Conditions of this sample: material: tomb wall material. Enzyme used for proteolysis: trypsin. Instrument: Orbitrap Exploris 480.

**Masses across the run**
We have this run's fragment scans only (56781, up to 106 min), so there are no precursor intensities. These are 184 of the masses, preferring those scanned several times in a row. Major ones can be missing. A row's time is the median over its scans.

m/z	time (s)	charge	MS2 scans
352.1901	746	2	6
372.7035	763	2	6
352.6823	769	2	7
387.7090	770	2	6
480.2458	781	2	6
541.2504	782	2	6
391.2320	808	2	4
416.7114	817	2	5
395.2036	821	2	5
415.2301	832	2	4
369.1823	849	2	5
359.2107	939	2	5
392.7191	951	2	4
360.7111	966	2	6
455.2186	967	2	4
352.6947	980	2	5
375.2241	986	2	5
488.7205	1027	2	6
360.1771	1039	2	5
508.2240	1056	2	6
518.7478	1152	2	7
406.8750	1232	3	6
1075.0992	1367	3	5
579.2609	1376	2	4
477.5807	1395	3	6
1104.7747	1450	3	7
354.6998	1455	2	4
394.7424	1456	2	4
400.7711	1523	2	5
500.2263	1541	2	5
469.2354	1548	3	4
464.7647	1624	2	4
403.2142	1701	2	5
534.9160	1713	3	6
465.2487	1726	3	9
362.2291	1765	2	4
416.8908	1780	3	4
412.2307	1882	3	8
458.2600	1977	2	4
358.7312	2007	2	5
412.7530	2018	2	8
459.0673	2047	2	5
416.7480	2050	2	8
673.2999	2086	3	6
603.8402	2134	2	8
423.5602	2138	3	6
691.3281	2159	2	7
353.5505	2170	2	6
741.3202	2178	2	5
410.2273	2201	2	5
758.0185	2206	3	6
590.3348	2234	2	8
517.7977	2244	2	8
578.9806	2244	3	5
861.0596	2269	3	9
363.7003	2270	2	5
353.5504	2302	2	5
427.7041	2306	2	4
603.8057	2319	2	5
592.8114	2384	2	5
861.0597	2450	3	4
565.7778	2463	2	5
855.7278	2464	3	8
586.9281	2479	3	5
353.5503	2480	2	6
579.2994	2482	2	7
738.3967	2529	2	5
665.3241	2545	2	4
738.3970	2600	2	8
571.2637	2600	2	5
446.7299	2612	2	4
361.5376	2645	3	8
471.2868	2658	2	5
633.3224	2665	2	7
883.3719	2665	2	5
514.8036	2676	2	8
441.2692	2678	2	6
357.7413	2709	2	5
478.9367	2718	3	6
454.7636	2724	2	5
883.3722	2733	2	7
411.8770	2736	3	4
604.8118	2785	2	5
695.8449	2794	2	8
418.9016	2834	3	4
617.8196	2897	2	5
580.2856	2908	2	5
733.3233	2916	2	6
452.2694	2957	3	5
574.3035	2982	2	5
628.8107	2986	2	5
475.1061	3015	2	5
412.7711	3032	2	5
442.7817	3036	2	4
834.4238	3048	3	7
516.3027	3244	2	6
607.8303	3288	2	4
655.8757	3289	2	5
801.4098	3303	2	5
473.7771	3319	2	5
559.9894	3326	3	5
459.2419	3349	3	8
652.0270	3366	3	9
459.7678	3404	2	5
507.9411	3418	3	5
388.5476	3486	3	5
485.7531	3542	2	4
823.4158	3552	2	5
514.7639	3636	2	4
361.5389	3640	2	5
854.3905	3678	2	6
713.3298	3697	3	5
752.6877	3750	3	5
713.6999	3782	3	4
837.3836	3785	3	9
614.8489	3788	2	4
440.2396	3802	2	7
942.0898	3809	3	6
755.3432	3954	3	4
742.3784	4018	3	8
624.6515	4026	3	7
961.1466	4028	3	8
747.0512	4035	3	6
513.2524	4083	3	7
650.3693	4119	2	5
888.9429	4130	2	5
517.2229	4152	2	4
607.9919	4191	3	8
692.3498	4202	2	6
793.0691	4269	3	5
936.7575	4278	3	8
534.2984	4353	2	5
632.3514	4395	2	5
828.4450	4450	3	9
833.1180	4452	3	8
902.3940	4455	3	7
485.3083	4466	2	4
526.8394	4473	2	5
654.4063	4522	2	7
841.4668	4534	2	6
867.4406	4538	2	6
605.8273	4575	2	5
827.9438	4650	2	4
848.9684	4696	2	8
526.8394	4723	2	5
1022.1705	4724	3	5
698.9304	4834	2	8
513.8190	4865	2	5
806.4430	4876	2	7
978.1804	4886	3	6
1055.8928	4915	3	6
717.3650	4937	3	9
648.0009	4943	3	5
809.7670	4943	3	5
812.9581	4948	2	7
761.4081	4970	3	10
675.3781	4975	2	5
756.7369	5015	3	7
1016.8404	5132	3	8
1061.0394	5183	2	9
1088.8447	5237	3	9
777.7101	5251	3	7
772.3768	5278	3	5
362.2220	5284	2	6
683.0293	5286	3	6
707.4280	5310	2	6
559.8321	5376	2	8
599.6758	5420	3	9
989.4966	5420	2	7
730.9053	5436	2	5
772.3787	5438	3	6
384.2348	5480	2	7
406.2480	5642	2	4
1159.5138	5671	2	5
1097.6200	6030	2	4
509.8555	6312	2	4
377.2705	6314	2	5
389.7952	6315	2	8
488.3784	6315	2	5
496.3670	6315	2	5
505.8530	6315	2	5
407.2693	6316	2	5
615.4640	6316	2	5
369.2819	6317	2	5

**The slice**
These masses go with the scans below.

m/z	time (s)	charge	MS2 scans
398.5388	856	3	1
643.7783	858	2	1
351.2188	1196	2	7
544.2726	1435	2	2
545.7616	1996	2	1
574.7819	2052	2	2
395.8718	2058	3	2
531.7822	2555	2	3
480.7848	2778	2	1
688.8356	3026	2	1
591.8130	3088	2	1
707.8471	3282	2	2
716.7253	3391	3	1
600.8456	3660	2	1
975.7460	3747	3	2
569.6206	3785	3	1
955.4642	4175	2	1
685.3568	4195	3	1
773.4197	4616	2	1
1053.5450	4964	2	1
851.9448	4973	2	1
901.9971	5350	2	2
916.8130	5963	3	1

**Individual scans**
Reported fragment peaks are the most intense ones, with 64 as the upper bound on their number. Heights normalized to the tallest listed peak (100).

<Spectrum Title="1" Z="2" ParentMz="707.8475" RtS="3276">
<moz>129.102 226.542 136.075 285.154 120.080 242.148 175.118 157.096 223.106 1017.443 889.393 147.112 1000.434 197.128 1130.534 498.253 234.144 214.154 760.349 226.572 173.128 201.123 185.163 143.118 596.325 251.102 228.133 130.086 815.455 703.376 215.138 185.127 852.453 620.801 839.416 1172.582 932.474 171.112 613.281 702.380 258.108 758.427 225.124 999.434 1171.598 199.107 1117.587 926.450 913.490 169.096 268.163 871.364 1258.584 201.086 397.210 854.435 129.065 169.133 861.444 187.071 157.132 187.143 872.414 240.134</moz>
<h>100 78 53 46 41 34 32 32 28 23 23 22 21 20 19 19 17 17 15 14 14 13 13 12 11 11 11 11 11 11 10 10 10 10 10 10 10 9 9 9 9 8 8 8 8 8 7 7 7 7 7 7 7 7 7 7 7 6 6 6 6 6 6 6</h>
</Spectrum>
Sequence: GVQLQEFDTYSK
Probability correct: 99%
Identified fragments:
m/z 147.112: y1
m/z 234.144: y2
m/z 397.210: y3
m/z 498.253: y4
m/z 613.281: y5
m/z 760.349: y6
m/z 889.393: y7
m/z 1017.443: y8
m/z 1130.534: y9
m/z 1258.584: y10
m/z 157.096: b2
m/z 285.154: b3
m/z 130.086: y1-NH3
m/z 999.434: y8-H2O
m/z 620.801: y10-H2O++
m/z 129.102: a2
m/z 214.154: int(QL-CO)
m/z 223.106: int(YS-CO)
m/z 228.133: int(VQ)
m/z 242.148: int(QL)
m/z 251.102: int(YS)
m/z 258.108: int(QE)
m/z 120.080: imm. F
m/z 136.075: imm. Y

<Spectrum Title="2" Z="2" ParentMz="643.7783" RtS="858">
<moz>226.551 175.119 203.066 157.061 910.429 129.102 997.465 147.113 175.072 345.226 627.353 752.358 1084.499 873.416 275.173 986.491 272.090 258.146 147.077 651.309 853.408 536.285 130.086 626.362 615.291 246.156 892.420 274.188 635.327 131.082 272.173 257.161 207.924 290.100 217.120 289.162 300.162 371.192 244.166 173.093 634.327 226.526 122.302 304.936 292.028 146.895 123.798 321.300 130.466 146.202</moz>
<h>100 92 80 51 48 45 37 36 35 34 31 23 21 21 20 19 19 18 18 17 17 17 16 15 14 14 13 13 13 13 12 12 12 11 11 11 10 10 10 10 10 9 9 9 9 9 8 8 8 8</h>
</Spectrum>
Sequence: SDSSGTTDNFQK
Probability correct: 99%
Identified fragments:
m/z 147.113: y1
m/z 275.173: y2
m/z 536.285: y4
m/z 651.309: y5
m/z 752.358: y6
m/z 853.408: y7
m/z 910.429: y8
m/z 997.465: y9
m/z 1084.499: y10
m/z 203.066: b2
m/z 290.100: b3
m/z 129.102: y1-H2O
m/z 130.086: y1-NH3
m/z 257.161: y2-H2O
m/z 258.146: y2-NH3
m/z 892.420: y8-H2O
m/z 272.090: b3-H2O
m/z 175.072: a2

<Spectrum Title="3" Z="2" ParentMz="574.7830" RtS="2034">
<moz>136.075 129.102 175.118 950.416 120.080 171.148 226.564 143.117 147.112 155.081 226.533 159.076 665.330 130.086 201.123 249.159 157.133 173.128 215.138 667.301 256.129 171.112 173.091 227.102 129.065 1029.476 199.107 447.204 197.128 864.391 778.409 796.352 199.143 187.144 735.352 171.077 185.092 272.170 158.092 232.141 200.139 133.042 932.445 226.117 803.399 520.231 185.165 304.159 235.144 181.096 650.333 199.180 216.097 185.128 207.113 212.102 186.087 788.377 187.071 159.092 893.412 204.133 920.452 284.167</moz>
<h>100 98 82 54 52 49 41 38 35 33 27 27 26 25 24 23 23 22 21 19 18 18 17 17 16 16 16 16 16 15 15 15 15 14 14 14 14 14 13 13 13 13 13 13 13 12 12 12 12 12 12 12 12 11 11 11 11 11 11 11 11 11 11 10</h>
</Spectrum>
Sequence: VVGPEFSEER
Probability correct: 99%
Identified fragments:
m/z 175.118: y1
m/z 304.159: y2
m/z 520.231: y4
m/z 667.301: y5
m/z 796.352: y6
m/z 893.412: y7
m/z 447.204: y7++
m/z 950.416: y8
m/z 199.143: b2
m/z 158.092: y1-NH3
m/z 171.148: a2
m/z 120.080: imm. F

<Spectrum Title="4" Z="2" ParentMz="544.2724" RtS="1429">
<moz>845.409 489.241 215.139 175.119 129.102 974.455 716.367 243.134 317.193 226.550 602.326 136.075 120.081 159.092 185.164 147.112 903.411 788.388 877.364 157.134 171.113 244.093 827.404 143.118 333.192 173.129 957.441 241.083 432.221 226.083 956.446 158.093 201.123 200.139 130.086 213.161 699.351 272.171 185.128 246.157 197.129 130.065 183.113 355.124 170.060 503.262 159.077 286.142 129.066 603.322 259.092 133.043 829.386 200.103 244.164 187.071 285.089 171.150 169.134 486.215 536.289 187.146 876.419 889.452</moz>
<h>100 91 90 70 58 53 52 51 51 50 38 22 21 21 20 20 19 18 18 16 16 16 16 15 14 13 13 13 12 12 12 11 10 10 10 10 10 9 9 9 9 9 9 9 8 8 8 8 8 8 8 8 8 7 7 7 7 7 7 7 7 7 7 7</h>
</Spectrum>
Sequence: IEENLGDAAR
Probability correct: 99%
Identified fragments:
m/z 175.119: y1
m/z 246.157: y2
m/z 317.193: y3
m/z 432.221: y4
m/z 489.241: y5
m/z 602.326: y6
m/z 716.367: y7
m/z 845.409: y8
m/z 974.455: y9
m/z 243.134: b2
m/z 486.215: b4
m/z 158.093: y1-NH3
m/z 827.404: y8-H2O
m/z 956.446: y9-H2O
m/z 215.139: a2
m/z 143.118: int(LG-CO)
m/z 159.077: int(DA-CO)
m/z 171.113: int(LG)
m/z 187.071: int(DA)
m/z 226.083: int(EN-H2O)
m/z 241.083: int(EE-H2O)
m/z 244.093: int(EN)
m/z 259.092: int(EE)
m/z 286.142: int(LGD)
m/z 957.441: y9-H2O isotope

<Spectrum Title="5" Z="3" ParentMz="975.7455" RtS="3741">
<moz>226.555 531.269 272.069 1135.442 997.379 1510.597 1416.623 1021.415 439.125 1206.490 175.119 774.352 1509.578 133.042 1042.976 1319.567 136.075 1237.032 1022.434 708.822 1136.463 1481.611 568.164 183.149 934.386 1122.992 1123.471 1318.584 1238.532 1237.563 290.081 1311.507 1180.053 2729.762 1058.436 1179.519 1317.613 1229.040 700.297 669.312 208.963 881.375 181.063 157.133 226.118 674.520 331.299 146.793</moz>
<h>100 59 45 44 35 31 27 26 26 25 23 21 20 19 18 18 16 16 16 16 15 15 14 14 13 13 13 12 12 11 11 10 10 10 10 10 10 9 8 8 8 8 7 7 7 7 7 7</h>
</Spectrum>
Sequence: (+42.01)-SC(+57.02)YDLC(+57.02)RPC(+57.02)GPTPLANSC(+57.02)NEPC(+57.02)VR
Probability correct: 99%
Identified fragments:
m/z 175.119: y1
m/z 531.269: y4
m/z 774.352: y6
m/z 934.386: y7
m/z 1021.415: y8
m/z 1135.442: y9
m/z 1206.490: y10
m/z 1319.567: y11
m/z 1416.623: y12
m/z 708.822: y12++
m/z 1042.976: y18++
m/z 1122.992: y19++
m/z 1179.519: y20++
m/z 1237.032: y21++
m/z 1318.584: y22++
m/z 290.081: b2
m/z 568.164: b4
m/z 997.379: b7
m/z 1311.507: b10
m/z 1509.578: b12
m/z 700.297: y12-NH3++
m/z 272.069: b2-H2O
m/z 439.125: int(C(+57.02)YD)
m/z 133.042: imm. C(cam)
m/z 136.075: imm. Y

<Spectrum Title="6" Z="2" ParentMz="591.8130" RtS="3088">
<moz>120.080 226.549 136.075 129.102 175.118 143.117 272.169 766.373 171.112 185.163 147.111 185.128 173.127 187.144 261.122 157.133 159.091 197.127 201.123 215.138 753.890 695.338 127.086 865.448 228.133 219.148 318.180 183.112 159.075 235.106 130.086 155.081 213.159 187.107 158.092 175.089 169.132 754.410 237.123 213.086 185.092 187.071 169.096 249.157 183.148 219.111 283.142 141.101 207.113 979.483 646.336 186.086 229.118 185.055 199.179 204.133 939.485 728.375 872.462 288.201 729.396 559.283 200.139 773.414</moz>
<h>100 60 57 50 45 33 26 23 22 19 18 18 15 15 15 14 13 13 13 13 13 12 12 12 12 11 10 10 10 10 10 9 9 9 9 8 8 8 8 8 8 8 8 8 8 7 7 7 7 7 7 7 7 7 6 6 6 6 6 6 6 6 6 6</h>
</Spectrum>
Sequence: VAFVAGYGDVGK
Probability correct: 99%
Identified fragments:
m/z 147.111: y1
m/z 204.133: y2
m/z 695.338: y7
m/z 766.373: y8
m/z 865.448: y9
m/z 171.112: b2
m/z 318.180: b3
m/z 979.483: b10
m/z 129.102: y1-H2O
m/z 130.086: y1-NH3
m/z 187.107: y2-NH3
m/z 143.117: a2
m/z 228.133: int(VAG)
m/z 120.080: imm. F
m/z 136.075: imm. Y

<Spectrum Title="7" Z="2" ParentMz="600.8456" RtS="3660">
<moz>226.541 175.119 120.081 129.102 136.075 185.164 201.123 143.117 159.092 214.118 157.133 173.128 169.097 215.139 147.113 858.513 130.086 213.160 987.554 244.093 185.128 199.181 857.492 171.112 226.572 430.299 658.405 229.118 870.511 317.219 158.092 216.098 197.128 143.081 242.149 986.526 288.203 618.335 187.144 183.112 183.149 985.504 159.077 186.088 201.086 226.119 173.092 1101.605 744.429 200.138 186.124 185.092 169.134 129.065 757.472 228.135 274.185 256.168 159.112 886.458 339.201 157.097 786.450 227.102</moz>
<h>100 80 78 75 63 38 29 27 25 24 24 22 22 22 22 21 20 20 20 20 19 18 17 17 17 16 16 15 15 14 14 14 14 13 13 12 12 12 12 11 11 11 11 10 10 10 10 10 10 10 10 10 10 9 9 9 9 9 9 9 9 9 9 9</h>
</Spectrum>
Sequence: VNETVDIIGIK
Probability correct: 90%
Identified fragments:
m/z 147.113: y1
m/z 317.219: y3
m/z 430.299: y4
m/z 658.405: y6
m/z 757.472: y7
m/z 858.513: y8
m/z 987.554: y9
m/z 1101.605: y10
m/z 214.118: b2
m/z 129.102: y1-H2O
m/z 130.086: y1-NH3
m/z 186.124: a2

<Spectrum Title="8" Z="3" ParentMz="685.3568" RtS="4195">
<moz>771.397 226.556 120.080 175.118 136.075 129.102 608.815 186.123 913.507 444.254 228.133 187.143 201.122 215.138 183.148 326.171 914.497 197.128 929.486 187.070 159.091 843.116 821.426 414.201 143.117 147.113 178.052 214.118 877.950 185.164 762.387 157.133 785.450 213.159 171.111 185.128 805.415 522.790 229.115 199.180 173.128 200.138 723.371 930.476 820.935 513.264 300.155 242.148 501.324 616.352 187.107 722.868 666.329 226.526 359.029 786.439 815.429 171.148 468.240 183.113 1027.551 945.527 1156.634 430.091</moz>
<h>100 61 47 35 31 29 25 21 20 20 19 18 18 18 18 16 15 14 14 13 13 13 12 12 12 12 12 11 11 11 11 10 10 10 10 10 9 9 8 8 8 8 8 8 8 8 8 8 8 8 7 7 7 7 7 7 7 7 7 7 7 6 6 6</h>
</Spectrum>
Sequence: ADLNVPLDGDVITDDGRIR
Probability correct: 99%
Identified fragments:
m/z 175.118: y1
m/z 501.324: y4
m/z 616.352: y5
m/z 522.790: y9++
m/z 608.815: y11++
m/z 666.329: y12++
m/z 722.868: y13++
m/z 771.397: y14++
m/z 820.935: y15++
m/z 877.950: y16++
m/z 187.070: b2
m/z 300.155: b3
m/z 414.201: b4
m/z 513.264: b5
m/z 1027.551: y9-NH3
m/z 762.387: y14-H2O++
m/z 326.171: int(PLD)
m/z 723.371: y13++ isotope

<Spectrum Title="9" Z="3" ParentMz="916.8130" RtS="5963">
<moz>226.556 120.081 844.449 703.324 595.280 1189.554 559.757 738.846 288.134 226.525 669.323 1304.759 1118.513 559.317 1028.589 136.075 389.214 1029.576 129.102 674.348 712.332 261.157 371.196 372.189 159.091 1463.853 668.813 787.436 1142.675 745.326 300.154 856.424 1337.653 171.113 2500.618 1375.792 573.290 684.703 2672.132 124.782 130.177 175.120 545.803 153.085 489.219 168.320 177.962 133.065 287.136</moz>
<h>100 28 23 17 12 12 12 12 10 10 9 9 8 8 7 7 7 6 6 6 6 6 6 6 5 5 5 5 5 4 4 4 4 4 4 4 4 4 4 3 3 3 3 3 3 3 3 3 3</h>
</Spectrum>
Sequence: FPDPSSNPYLAFSALLLAGIDGIQNK
Probability correct: 90%
Identified fragments:
m/z 261.157: y2
m/z 389.214: y3
m/z 559.317: y5
m/z 674.348: y6
m/z 787.436: y7
m/z 844.449: y8
m/z 1028.589: y10
m/z 745.326: b7
m/z 1118.513: b10
m/z 1189.554: b11
m/z 129.102: y1-H2O
m/z 372.189: y3-NH3
m/z 120.081: imm. F
m/z 136.075: imm. Y

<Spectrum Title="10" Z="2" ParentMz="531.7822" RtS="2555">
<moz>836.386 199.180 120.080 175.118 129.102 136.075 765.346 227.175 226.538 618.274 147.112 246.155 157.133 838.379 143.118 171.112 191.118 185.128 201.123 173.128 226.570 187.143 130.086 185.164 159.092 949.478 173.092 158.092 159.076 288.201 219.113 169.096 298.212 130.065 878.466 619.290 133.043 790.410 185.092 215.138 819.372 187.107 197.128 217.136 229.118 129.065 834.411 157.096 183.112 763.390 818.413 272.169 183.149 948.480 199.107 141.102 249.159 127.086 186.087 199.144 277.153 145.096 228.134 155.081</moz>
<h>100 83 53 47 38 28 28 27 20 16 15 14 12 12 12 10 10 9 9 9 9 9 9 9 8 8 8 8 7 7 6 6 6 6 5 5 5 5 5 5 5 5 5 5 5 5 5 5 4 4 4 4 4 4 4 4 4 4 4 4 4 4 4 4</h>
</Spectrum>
Sequence: LIAFNEEAR
Probability correct: 45%
Close rivals: IIAFNEEAR (45%)
Identified fragments (best match):
m/z 175.118: y1
m/z 246.155: y2
m/z 618.274: y5
m/z 765.346: y6
m/z 836.386: y7
m/z 949.478: y8
m/z 227.175: b2
m/z 298.212: b3
m/z 158.092: y1-NH3
m/z 199.180: a2
m/z 157.133: int(IA-CO)
m/z 185.128: int(IA)
m/z 191.118: int(AF-CO)
m/z 219.113: int(AF)
m/z 120.080: imm. F

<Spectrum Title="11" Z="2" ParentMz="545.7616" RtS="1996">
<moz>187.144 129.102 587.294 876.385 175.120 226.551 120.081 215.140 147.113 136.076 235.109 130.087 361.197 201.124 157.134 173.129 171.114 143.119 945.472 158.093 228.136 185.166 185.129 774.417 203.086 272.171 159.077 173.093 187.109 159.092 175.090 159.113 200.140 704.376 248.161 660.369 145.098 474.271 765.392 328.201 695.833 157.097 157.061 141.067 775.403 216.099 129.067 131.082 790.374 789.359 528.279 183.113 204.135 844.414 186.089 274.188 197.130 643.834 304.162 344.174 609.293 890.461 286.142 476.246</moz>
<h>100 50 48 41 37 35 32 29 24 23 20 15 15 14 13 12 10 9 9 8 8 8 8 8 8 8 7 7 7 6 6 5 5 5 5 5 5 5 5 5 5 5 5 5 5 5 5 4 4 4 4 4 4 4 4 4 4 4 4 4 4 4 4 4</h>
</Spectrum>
Sequence: TLSSDPEWR
Probability correct: 80%
Close rivals: none of these (20%)
Identified fragments:
m/z 175.120: y1
m/z 361.197: y2
m/z 587.294: y4
m/z 789.359: y6
m/z 876.385: y7
m/z 215.140: b2
m/z 158.093: y1-NH3
m/z 344.174: y2-NH3
m/z 197.130: b2-H2O
m/z 187.144: a2
m/z 159.092: imm. W

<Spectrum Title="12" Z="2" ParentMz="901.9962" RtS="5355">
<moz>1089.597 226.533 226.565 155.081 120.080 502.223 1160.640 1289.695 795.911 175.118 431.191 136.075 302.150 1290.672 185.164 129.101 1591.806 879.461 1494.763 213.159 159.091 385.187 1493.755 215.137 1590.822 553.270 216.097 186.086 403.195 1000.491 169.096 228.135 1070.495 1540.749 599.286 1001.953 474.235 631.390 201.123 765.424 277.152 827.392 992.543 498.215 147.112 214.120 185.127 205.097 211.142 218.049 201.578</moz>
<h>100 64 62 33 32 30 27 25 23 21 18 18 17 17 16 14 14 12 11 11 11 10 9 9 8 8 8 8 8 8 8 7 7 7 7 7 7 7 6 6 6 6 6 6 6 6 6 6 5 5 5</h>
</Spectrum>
Sequence: unassigned

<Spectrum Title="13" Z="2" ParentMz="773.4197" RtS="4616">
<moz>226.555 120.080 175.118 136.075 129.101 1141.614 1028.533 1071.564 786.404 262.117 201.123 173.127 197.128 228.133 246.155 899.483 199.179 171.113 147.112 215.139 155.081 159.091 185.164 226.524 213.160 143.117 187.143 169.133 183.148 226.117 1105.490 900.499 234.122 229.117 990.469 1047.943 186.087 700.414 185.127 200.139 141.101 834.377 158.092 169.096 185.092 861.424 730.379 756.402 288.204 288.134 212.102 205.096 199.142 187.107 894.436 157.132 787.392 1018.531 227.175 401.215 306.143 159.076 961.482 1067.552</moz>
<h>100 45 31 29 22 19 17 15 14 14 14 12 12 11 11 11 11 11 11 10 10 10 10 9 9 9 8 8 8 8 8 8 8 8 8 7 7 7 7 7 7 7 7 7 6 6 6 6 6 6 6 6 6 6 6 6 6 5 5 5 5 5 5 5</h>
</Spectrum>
Sequence: FGTVLEINISAPER
Probability correct: 99%
Identified fragments:
m/z 175.118: y1
m/z 401.215: y3
m/z 786.404: y7
m/z 899.483: y8
m/z 1028.533: y9
m/z 1141.614: y10
m/z 205.096: b2
m/z 306.143: b3
m/z 158.092: y1-NH3
m/z 288.134: b3-H2O
m/z 120.080: imm. F

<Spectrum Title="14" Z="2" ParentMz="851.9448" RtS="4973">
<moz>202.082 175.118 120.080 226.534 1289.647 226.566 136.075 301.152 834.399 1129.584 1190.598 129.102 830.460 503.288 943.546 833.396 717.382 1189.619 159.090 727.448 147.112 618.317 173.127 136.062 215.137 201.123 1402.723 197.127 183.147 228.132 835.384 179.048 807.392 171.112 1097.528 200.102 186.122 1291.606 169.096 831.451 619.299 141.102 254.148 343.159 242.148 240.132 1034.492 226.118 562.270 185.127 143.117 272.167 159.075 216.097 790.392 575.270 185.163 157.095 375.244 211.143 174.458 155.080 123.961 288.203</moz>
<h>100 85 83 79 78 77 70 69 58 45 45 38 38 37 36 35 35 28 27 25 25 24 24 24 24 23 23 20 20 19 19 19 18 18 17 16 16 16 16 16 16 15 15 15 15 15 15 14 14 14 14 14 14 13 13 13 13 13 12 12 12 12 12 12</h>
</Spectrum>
Sequence: SNVLC(+57.02)DALLVDQISR
Probability correct: 99%
Identified fragments:
m/z 175.118: y1
m/z 503.288: y4
m/z 618.317: y5
m/z 717.382: y6
m/z 830.460: y7
m/z 943.546: y8
m/z 1289.647: y11
m/z 1402.723: y12
m/z 202.082: b2
m/z 301.152: b3
m/z 343.159: int(VDQ)

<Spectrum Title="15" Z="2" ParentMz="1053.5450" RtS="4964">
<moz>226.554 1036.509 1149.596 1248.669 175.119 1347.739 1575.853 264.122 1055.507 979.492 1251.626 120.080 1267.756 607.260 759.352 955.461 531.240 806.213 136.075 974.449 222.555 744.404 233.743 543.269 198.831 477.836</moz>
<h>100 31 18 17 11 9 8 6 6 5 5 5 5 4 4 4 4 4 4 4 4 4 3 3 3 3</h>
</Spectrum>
Sequence: TDTNVDLVVLGGGSGGYAAALR
Probability correct: 90%
Identified fragments:
m/z 175.119: y1
m/z 979.492: y11
m/z 1036.509: y12
m/z 1149.596: y13
m/z 1248.669: y14
m/z 1347.739: y15
m/z 1575.853: y17
m/z 531.240: b5
m/z 759.352: b7
m/z 136.075: imm. Y

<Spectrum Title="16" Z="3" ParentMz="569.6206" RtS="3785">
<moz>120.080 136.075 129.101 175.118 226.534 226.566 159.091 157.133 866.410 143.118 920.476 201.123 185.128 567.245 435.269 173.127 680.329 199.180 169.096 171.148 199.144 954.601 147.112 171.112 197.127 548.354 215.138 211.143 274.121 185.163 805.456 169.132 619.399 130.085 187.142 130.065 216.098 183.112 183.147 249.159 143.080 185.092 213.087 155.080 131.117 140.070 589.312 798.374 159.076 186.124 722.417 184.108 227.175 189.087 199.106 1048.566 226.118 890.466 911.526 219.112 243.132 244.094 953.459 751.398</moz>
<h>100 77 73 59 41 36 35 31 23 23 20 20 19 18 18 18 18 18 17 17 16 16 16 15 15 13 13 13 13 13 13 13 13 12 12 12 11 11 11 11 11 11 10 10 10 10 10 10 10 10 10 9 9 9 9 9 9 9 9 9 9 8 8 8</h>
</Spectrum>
Sequence: QSQEWKDGEALFLR
Probability correct: 99%
Identified fragments:
m/z 175.118: y1
m/z 435.269: y3
m/z 548.354: y4
m/z 619.399: y5
m/z 805.456: y7
m/z 920.476: y8
m/z 1048.566: y9
m/z 216.098: b2
m/z 120.080: imm. F
m/z 159.091: imm. W

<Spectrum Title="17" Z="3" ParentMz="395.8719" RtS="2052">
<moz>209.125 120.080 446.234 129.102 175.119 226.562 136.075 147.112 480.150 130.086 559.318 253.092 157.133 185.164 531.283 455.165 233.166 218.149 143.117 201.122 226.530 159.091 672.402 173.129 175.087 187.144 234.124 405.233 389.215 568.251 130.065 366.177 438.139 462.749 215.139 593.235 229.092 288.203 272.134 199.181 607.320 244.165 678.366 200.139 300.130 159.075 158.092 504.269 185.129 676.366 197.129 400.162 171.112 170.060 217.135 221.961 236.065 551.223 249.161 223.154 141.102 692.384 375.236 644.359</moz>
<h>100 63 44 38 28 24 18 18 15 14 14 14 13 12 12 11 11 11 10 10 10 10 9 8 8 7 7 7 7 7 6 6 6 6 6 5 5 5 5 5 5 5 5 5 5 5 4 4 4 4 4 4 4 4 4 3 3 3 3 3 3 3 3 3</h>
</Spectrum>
Sequence: NFDHLLGGNAK
Probability correct: 99%
Identified fragments:
m/z 147.112: y1
m/z 218.149: y2
m/z 389.215: y4
m/z 446.234: y5
m/z 559.318: y6
m/z 672.402: y7
m/z 405.233: y8++
m/z 462.749: y9++
m/z 129.102: y1-H2O
m/z 130.086: y1-NH3
m/z 200.139: y2-H2O
m/z 201.122: y2-NH3
m/z 234.124: a2
m/z 229.092: int(GGN)
m/z 300.130: int(GGNA)
m/z 366.177: int(DHL)
m/z 400.162: int(FDH)
m/z 120.080: imm. F

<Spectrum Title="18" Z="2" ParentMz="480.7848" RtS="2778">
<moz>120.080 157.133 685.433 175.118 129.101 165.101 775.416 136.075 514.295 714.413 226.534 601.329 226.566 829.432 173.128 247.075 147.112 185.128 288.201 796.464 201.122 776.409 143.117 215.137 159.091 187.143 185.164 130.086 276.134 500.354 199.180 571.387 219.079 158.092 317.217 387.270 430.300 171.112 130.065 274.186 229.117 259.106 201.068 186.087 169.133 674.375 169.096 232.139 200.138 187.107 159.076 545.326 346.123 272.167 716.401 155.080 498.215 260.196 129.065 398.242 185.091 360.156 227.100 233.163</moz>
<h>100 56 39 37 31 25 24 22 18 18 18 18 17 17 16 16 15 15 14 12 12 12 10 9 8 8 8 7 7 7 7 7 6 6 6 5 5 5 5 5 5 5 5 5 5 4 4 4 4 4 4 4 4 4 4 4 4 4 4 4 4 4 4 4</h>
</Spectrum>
Sequence: FQNALLVR
Probability correct: 65%
Close rivals: FQNALIVR (30%)
Identified fragments (best match):
m/z 175.118: y1
m/z 274.186: y2
m/z 387.270: y3
m/z 500.354: y4
m/z 571.387: y5
m/z 685.433: y6
m/z 276.134: b2
m/z 158.092: y1-NH3
m/z 796.464: y7-NH3
m/z 259.106: b2-NH3
m/z 120.080: imm. F

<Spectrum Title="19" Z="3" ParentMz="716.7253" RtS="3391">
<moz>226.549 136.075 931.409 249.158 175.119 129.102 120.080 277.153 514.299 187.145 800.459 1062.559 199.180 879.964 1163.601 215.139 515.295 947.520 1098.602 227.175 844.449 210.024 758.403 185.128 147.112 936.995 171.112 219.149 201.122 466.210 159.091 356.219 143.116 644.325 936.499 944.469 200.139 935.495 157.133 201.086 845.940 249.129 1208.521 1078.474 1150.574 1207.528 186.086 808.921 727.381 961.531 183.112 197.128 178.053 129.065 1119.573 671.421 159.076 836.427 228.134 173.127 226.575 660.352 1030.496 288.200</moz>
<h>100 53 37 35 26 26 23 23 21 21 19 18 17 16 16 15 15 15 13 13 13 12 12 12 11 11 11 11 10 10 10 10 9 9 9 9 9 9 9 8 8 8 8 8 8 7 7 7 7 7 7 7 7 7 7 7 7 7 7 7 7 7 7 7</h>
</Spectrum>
Sequence: YLLAATFGNVHGVYKPGNVK
Probability correct: 90%
Identified fragments:
m/z 147.112: y1
m/z 514.299: y5
m/z 961.531: y9
m/z 1098.602: y10
m/z 758.403: y14++
m/z 808.921: y15++
m/z 844.449: y16++
m/z 879.964: y17++
m/z 936.499: y18++
m/z 277.153: b2
m/z 129.102: y1-H2O
m/z 249.158: a2
m/z 120.080: imm. F
m/z 136.075: imm. Y
m/z 936.995: y18++ isotope

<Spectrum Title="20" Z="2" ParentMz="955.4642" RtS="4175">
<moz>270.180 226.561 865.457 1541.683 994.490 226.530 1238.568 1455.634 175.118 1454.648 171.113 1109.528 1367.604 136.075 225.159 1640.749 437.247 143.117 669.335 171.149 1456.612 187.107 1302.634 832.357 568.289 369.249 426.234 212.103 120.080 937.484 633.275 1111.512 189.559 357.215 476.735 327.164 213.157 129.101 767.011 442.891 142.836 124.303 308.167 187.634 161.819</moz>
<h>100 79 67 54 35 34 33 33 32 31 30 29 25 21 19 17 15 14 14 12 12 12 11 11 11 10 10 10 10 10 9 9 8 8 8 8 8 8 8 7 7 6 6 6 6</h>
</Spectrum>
Sequence: GLVVSSEEDEPVTMYVR
Probability correct: 99%
Identified fragments:
m/z 175.118: y1
m/z 437.247: y3
m/z 568.289: y4
m/z 669.335: y5
m/z 865.457: y7
m/z 994.490: y8
m/z 1109.528: y9
m/z 1238.568: y10
m/z 1367.604: y11
m/z 1454.648: y12
m/z 1541.683: y13
m/z 1640.749: y14
m/z 171.113: b2
m/z 270.180: b3
m/z 369.249: b4
m/z 143.117: a2
m/z 187.107: int(VS)
m/z 136.075: imm. Y

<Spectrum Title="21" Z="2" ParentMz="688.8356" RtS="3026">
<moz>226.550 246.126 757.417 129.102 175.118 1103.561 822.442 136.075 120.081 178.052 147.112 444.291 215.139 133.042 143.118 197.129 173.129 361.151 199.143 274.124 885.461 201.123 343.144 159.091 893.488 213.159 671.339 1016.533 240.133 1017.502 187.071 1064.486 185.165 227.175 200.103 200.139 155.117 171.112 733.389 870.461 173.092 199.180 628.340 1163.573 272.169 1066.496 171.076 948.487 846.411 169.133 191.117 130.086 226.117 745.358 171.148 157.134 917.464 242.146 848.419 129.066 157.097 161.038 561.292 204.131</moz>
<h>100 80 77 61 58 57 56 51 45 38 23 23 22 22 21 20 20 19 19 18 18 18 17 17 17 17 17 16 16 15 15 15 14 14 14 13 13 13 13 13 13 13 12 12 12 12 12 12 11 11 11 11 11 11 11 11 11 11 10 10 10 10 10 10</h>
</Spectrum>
Sequence: C(+57.02)ISMQPTDGLVR
Probability correct: 99%
Identified fragments:
m/z 175.118: y1
m/z 444.291: y4
m/z 757.417: y7
m/z 885.461: y8
m/z 1016.533: y9
m/z 1103.561: y10
m/z 274.124: b2
m/z 361.151: b3
m/z 343.144: b3-H2O
m/z 133.042: a1
m/z 246.126: a2

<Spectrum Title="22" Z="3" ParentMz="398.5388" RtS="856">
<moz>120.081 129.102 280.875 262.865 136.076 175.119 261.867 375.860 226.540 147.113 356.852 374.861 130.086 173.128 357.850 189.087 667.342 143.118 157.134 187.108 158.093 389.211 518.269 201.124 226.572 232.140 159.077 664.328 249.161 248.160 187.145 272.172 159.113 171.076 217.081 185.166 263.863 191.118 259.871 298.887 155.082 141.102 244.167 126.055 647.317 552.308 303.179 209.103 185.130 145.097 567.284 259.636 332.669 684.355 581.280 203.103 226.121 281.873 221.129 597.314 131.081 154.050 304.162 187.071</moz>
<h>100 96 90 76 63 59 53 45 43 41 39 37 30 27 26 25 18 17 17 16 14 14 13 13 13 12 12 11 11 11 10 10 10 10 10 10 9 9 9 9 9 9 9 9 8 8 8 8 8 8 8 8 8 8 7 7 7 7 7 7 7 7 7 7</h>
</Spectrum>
Sequence: SESLLSAHHGR
Probability correct: 90%
Identified fragments:
m/z 175.119: y1
m/z 232.140: y2
m/z 664.328: y6
m/z 332.669: y6++
m/z 389.211: y7++
m/z 217.081: b2
m/z 158.093: y1-NH3
m/z 189.087: a2

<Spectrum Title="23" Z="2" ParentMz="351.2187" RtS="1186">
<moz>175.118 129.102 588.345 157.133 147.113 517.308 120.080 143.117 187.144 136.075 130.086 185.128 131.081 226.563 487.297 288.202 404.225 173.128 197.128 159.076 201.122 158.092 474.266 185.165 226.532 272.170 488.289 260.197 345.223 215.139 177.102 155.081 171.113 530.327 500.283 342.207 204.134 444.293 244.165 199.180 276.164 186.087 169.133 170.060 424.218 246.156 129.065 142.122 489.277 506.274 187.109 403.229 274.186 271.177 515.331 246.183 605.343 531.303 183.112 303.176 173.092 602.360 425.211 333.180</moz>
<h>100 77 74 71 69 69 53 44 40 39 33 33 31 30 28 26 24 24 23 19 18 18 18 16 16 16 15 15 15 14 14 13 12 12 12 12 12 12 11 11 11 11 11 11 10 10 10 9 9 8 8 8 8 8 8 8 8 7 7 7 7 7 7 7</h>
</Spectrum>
Sequence: IALGTAR
Probability correct: 35%
Close rivals: none of these (65%)
Identified fragments:
m/z 175.118: y1
m/z 246.156: y2
m/z 404.225: y4
m/z 517.308: y5
m/z 588.345: y6
m/z 185.128: b2
m/z 158.092: y1-NH3
m/z 500.283: y5-NH3
m/z 157.133: a2

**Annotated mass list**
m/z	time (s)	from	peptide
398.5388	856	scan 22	SESLLSAHHGR
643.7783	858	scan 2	SDSSGTTDNFQK
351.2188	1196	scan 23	IALGTAR (only a guess)
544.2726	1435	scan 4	IEENLGDAAR
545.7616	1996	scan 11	TLSSDPEWR (uncertain)
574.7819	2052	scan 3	VVGPEFSEER
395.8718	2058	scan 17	NFDHLLGGNAK
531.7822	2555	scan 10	LIAFNEEAR (I or L uncertain)
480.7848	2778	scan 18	FQNALLVR (I or L uncertain)
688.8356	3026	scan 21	C(+57.02)ISMQPTDGLVR
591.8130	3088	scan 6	VAFVAGYGDVGK
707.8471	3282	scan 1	GVQLQEFDTYSK
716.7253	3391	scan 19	YLLAATFGNVHGVYKPGNVK
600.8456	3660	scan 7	VNETVDIIGIK
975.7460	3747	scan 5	(+42.01)-SC(+57.02)YDLC(+57.02)RPC(+57.02)GPTPLANSC(+57.02)NEPC(+57.02)VR
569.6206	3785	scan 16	QSQEWKDGEALFLR
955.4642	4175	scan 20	GLVVSSEEDEPVTMYVR
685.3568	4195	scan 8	ADLNVPLDGDVITDDGRIR
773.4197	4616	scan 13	FGTVLEINISAPER
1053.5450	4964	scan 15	TDTNVDLVVLGGGSGGYAAALR
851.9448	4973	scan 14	SNVLC(+57.02)DALLVDQISR
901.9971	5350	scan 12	unknown
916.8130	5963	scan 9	FPDPSSNPYLAFSALLLAGIDGIQNK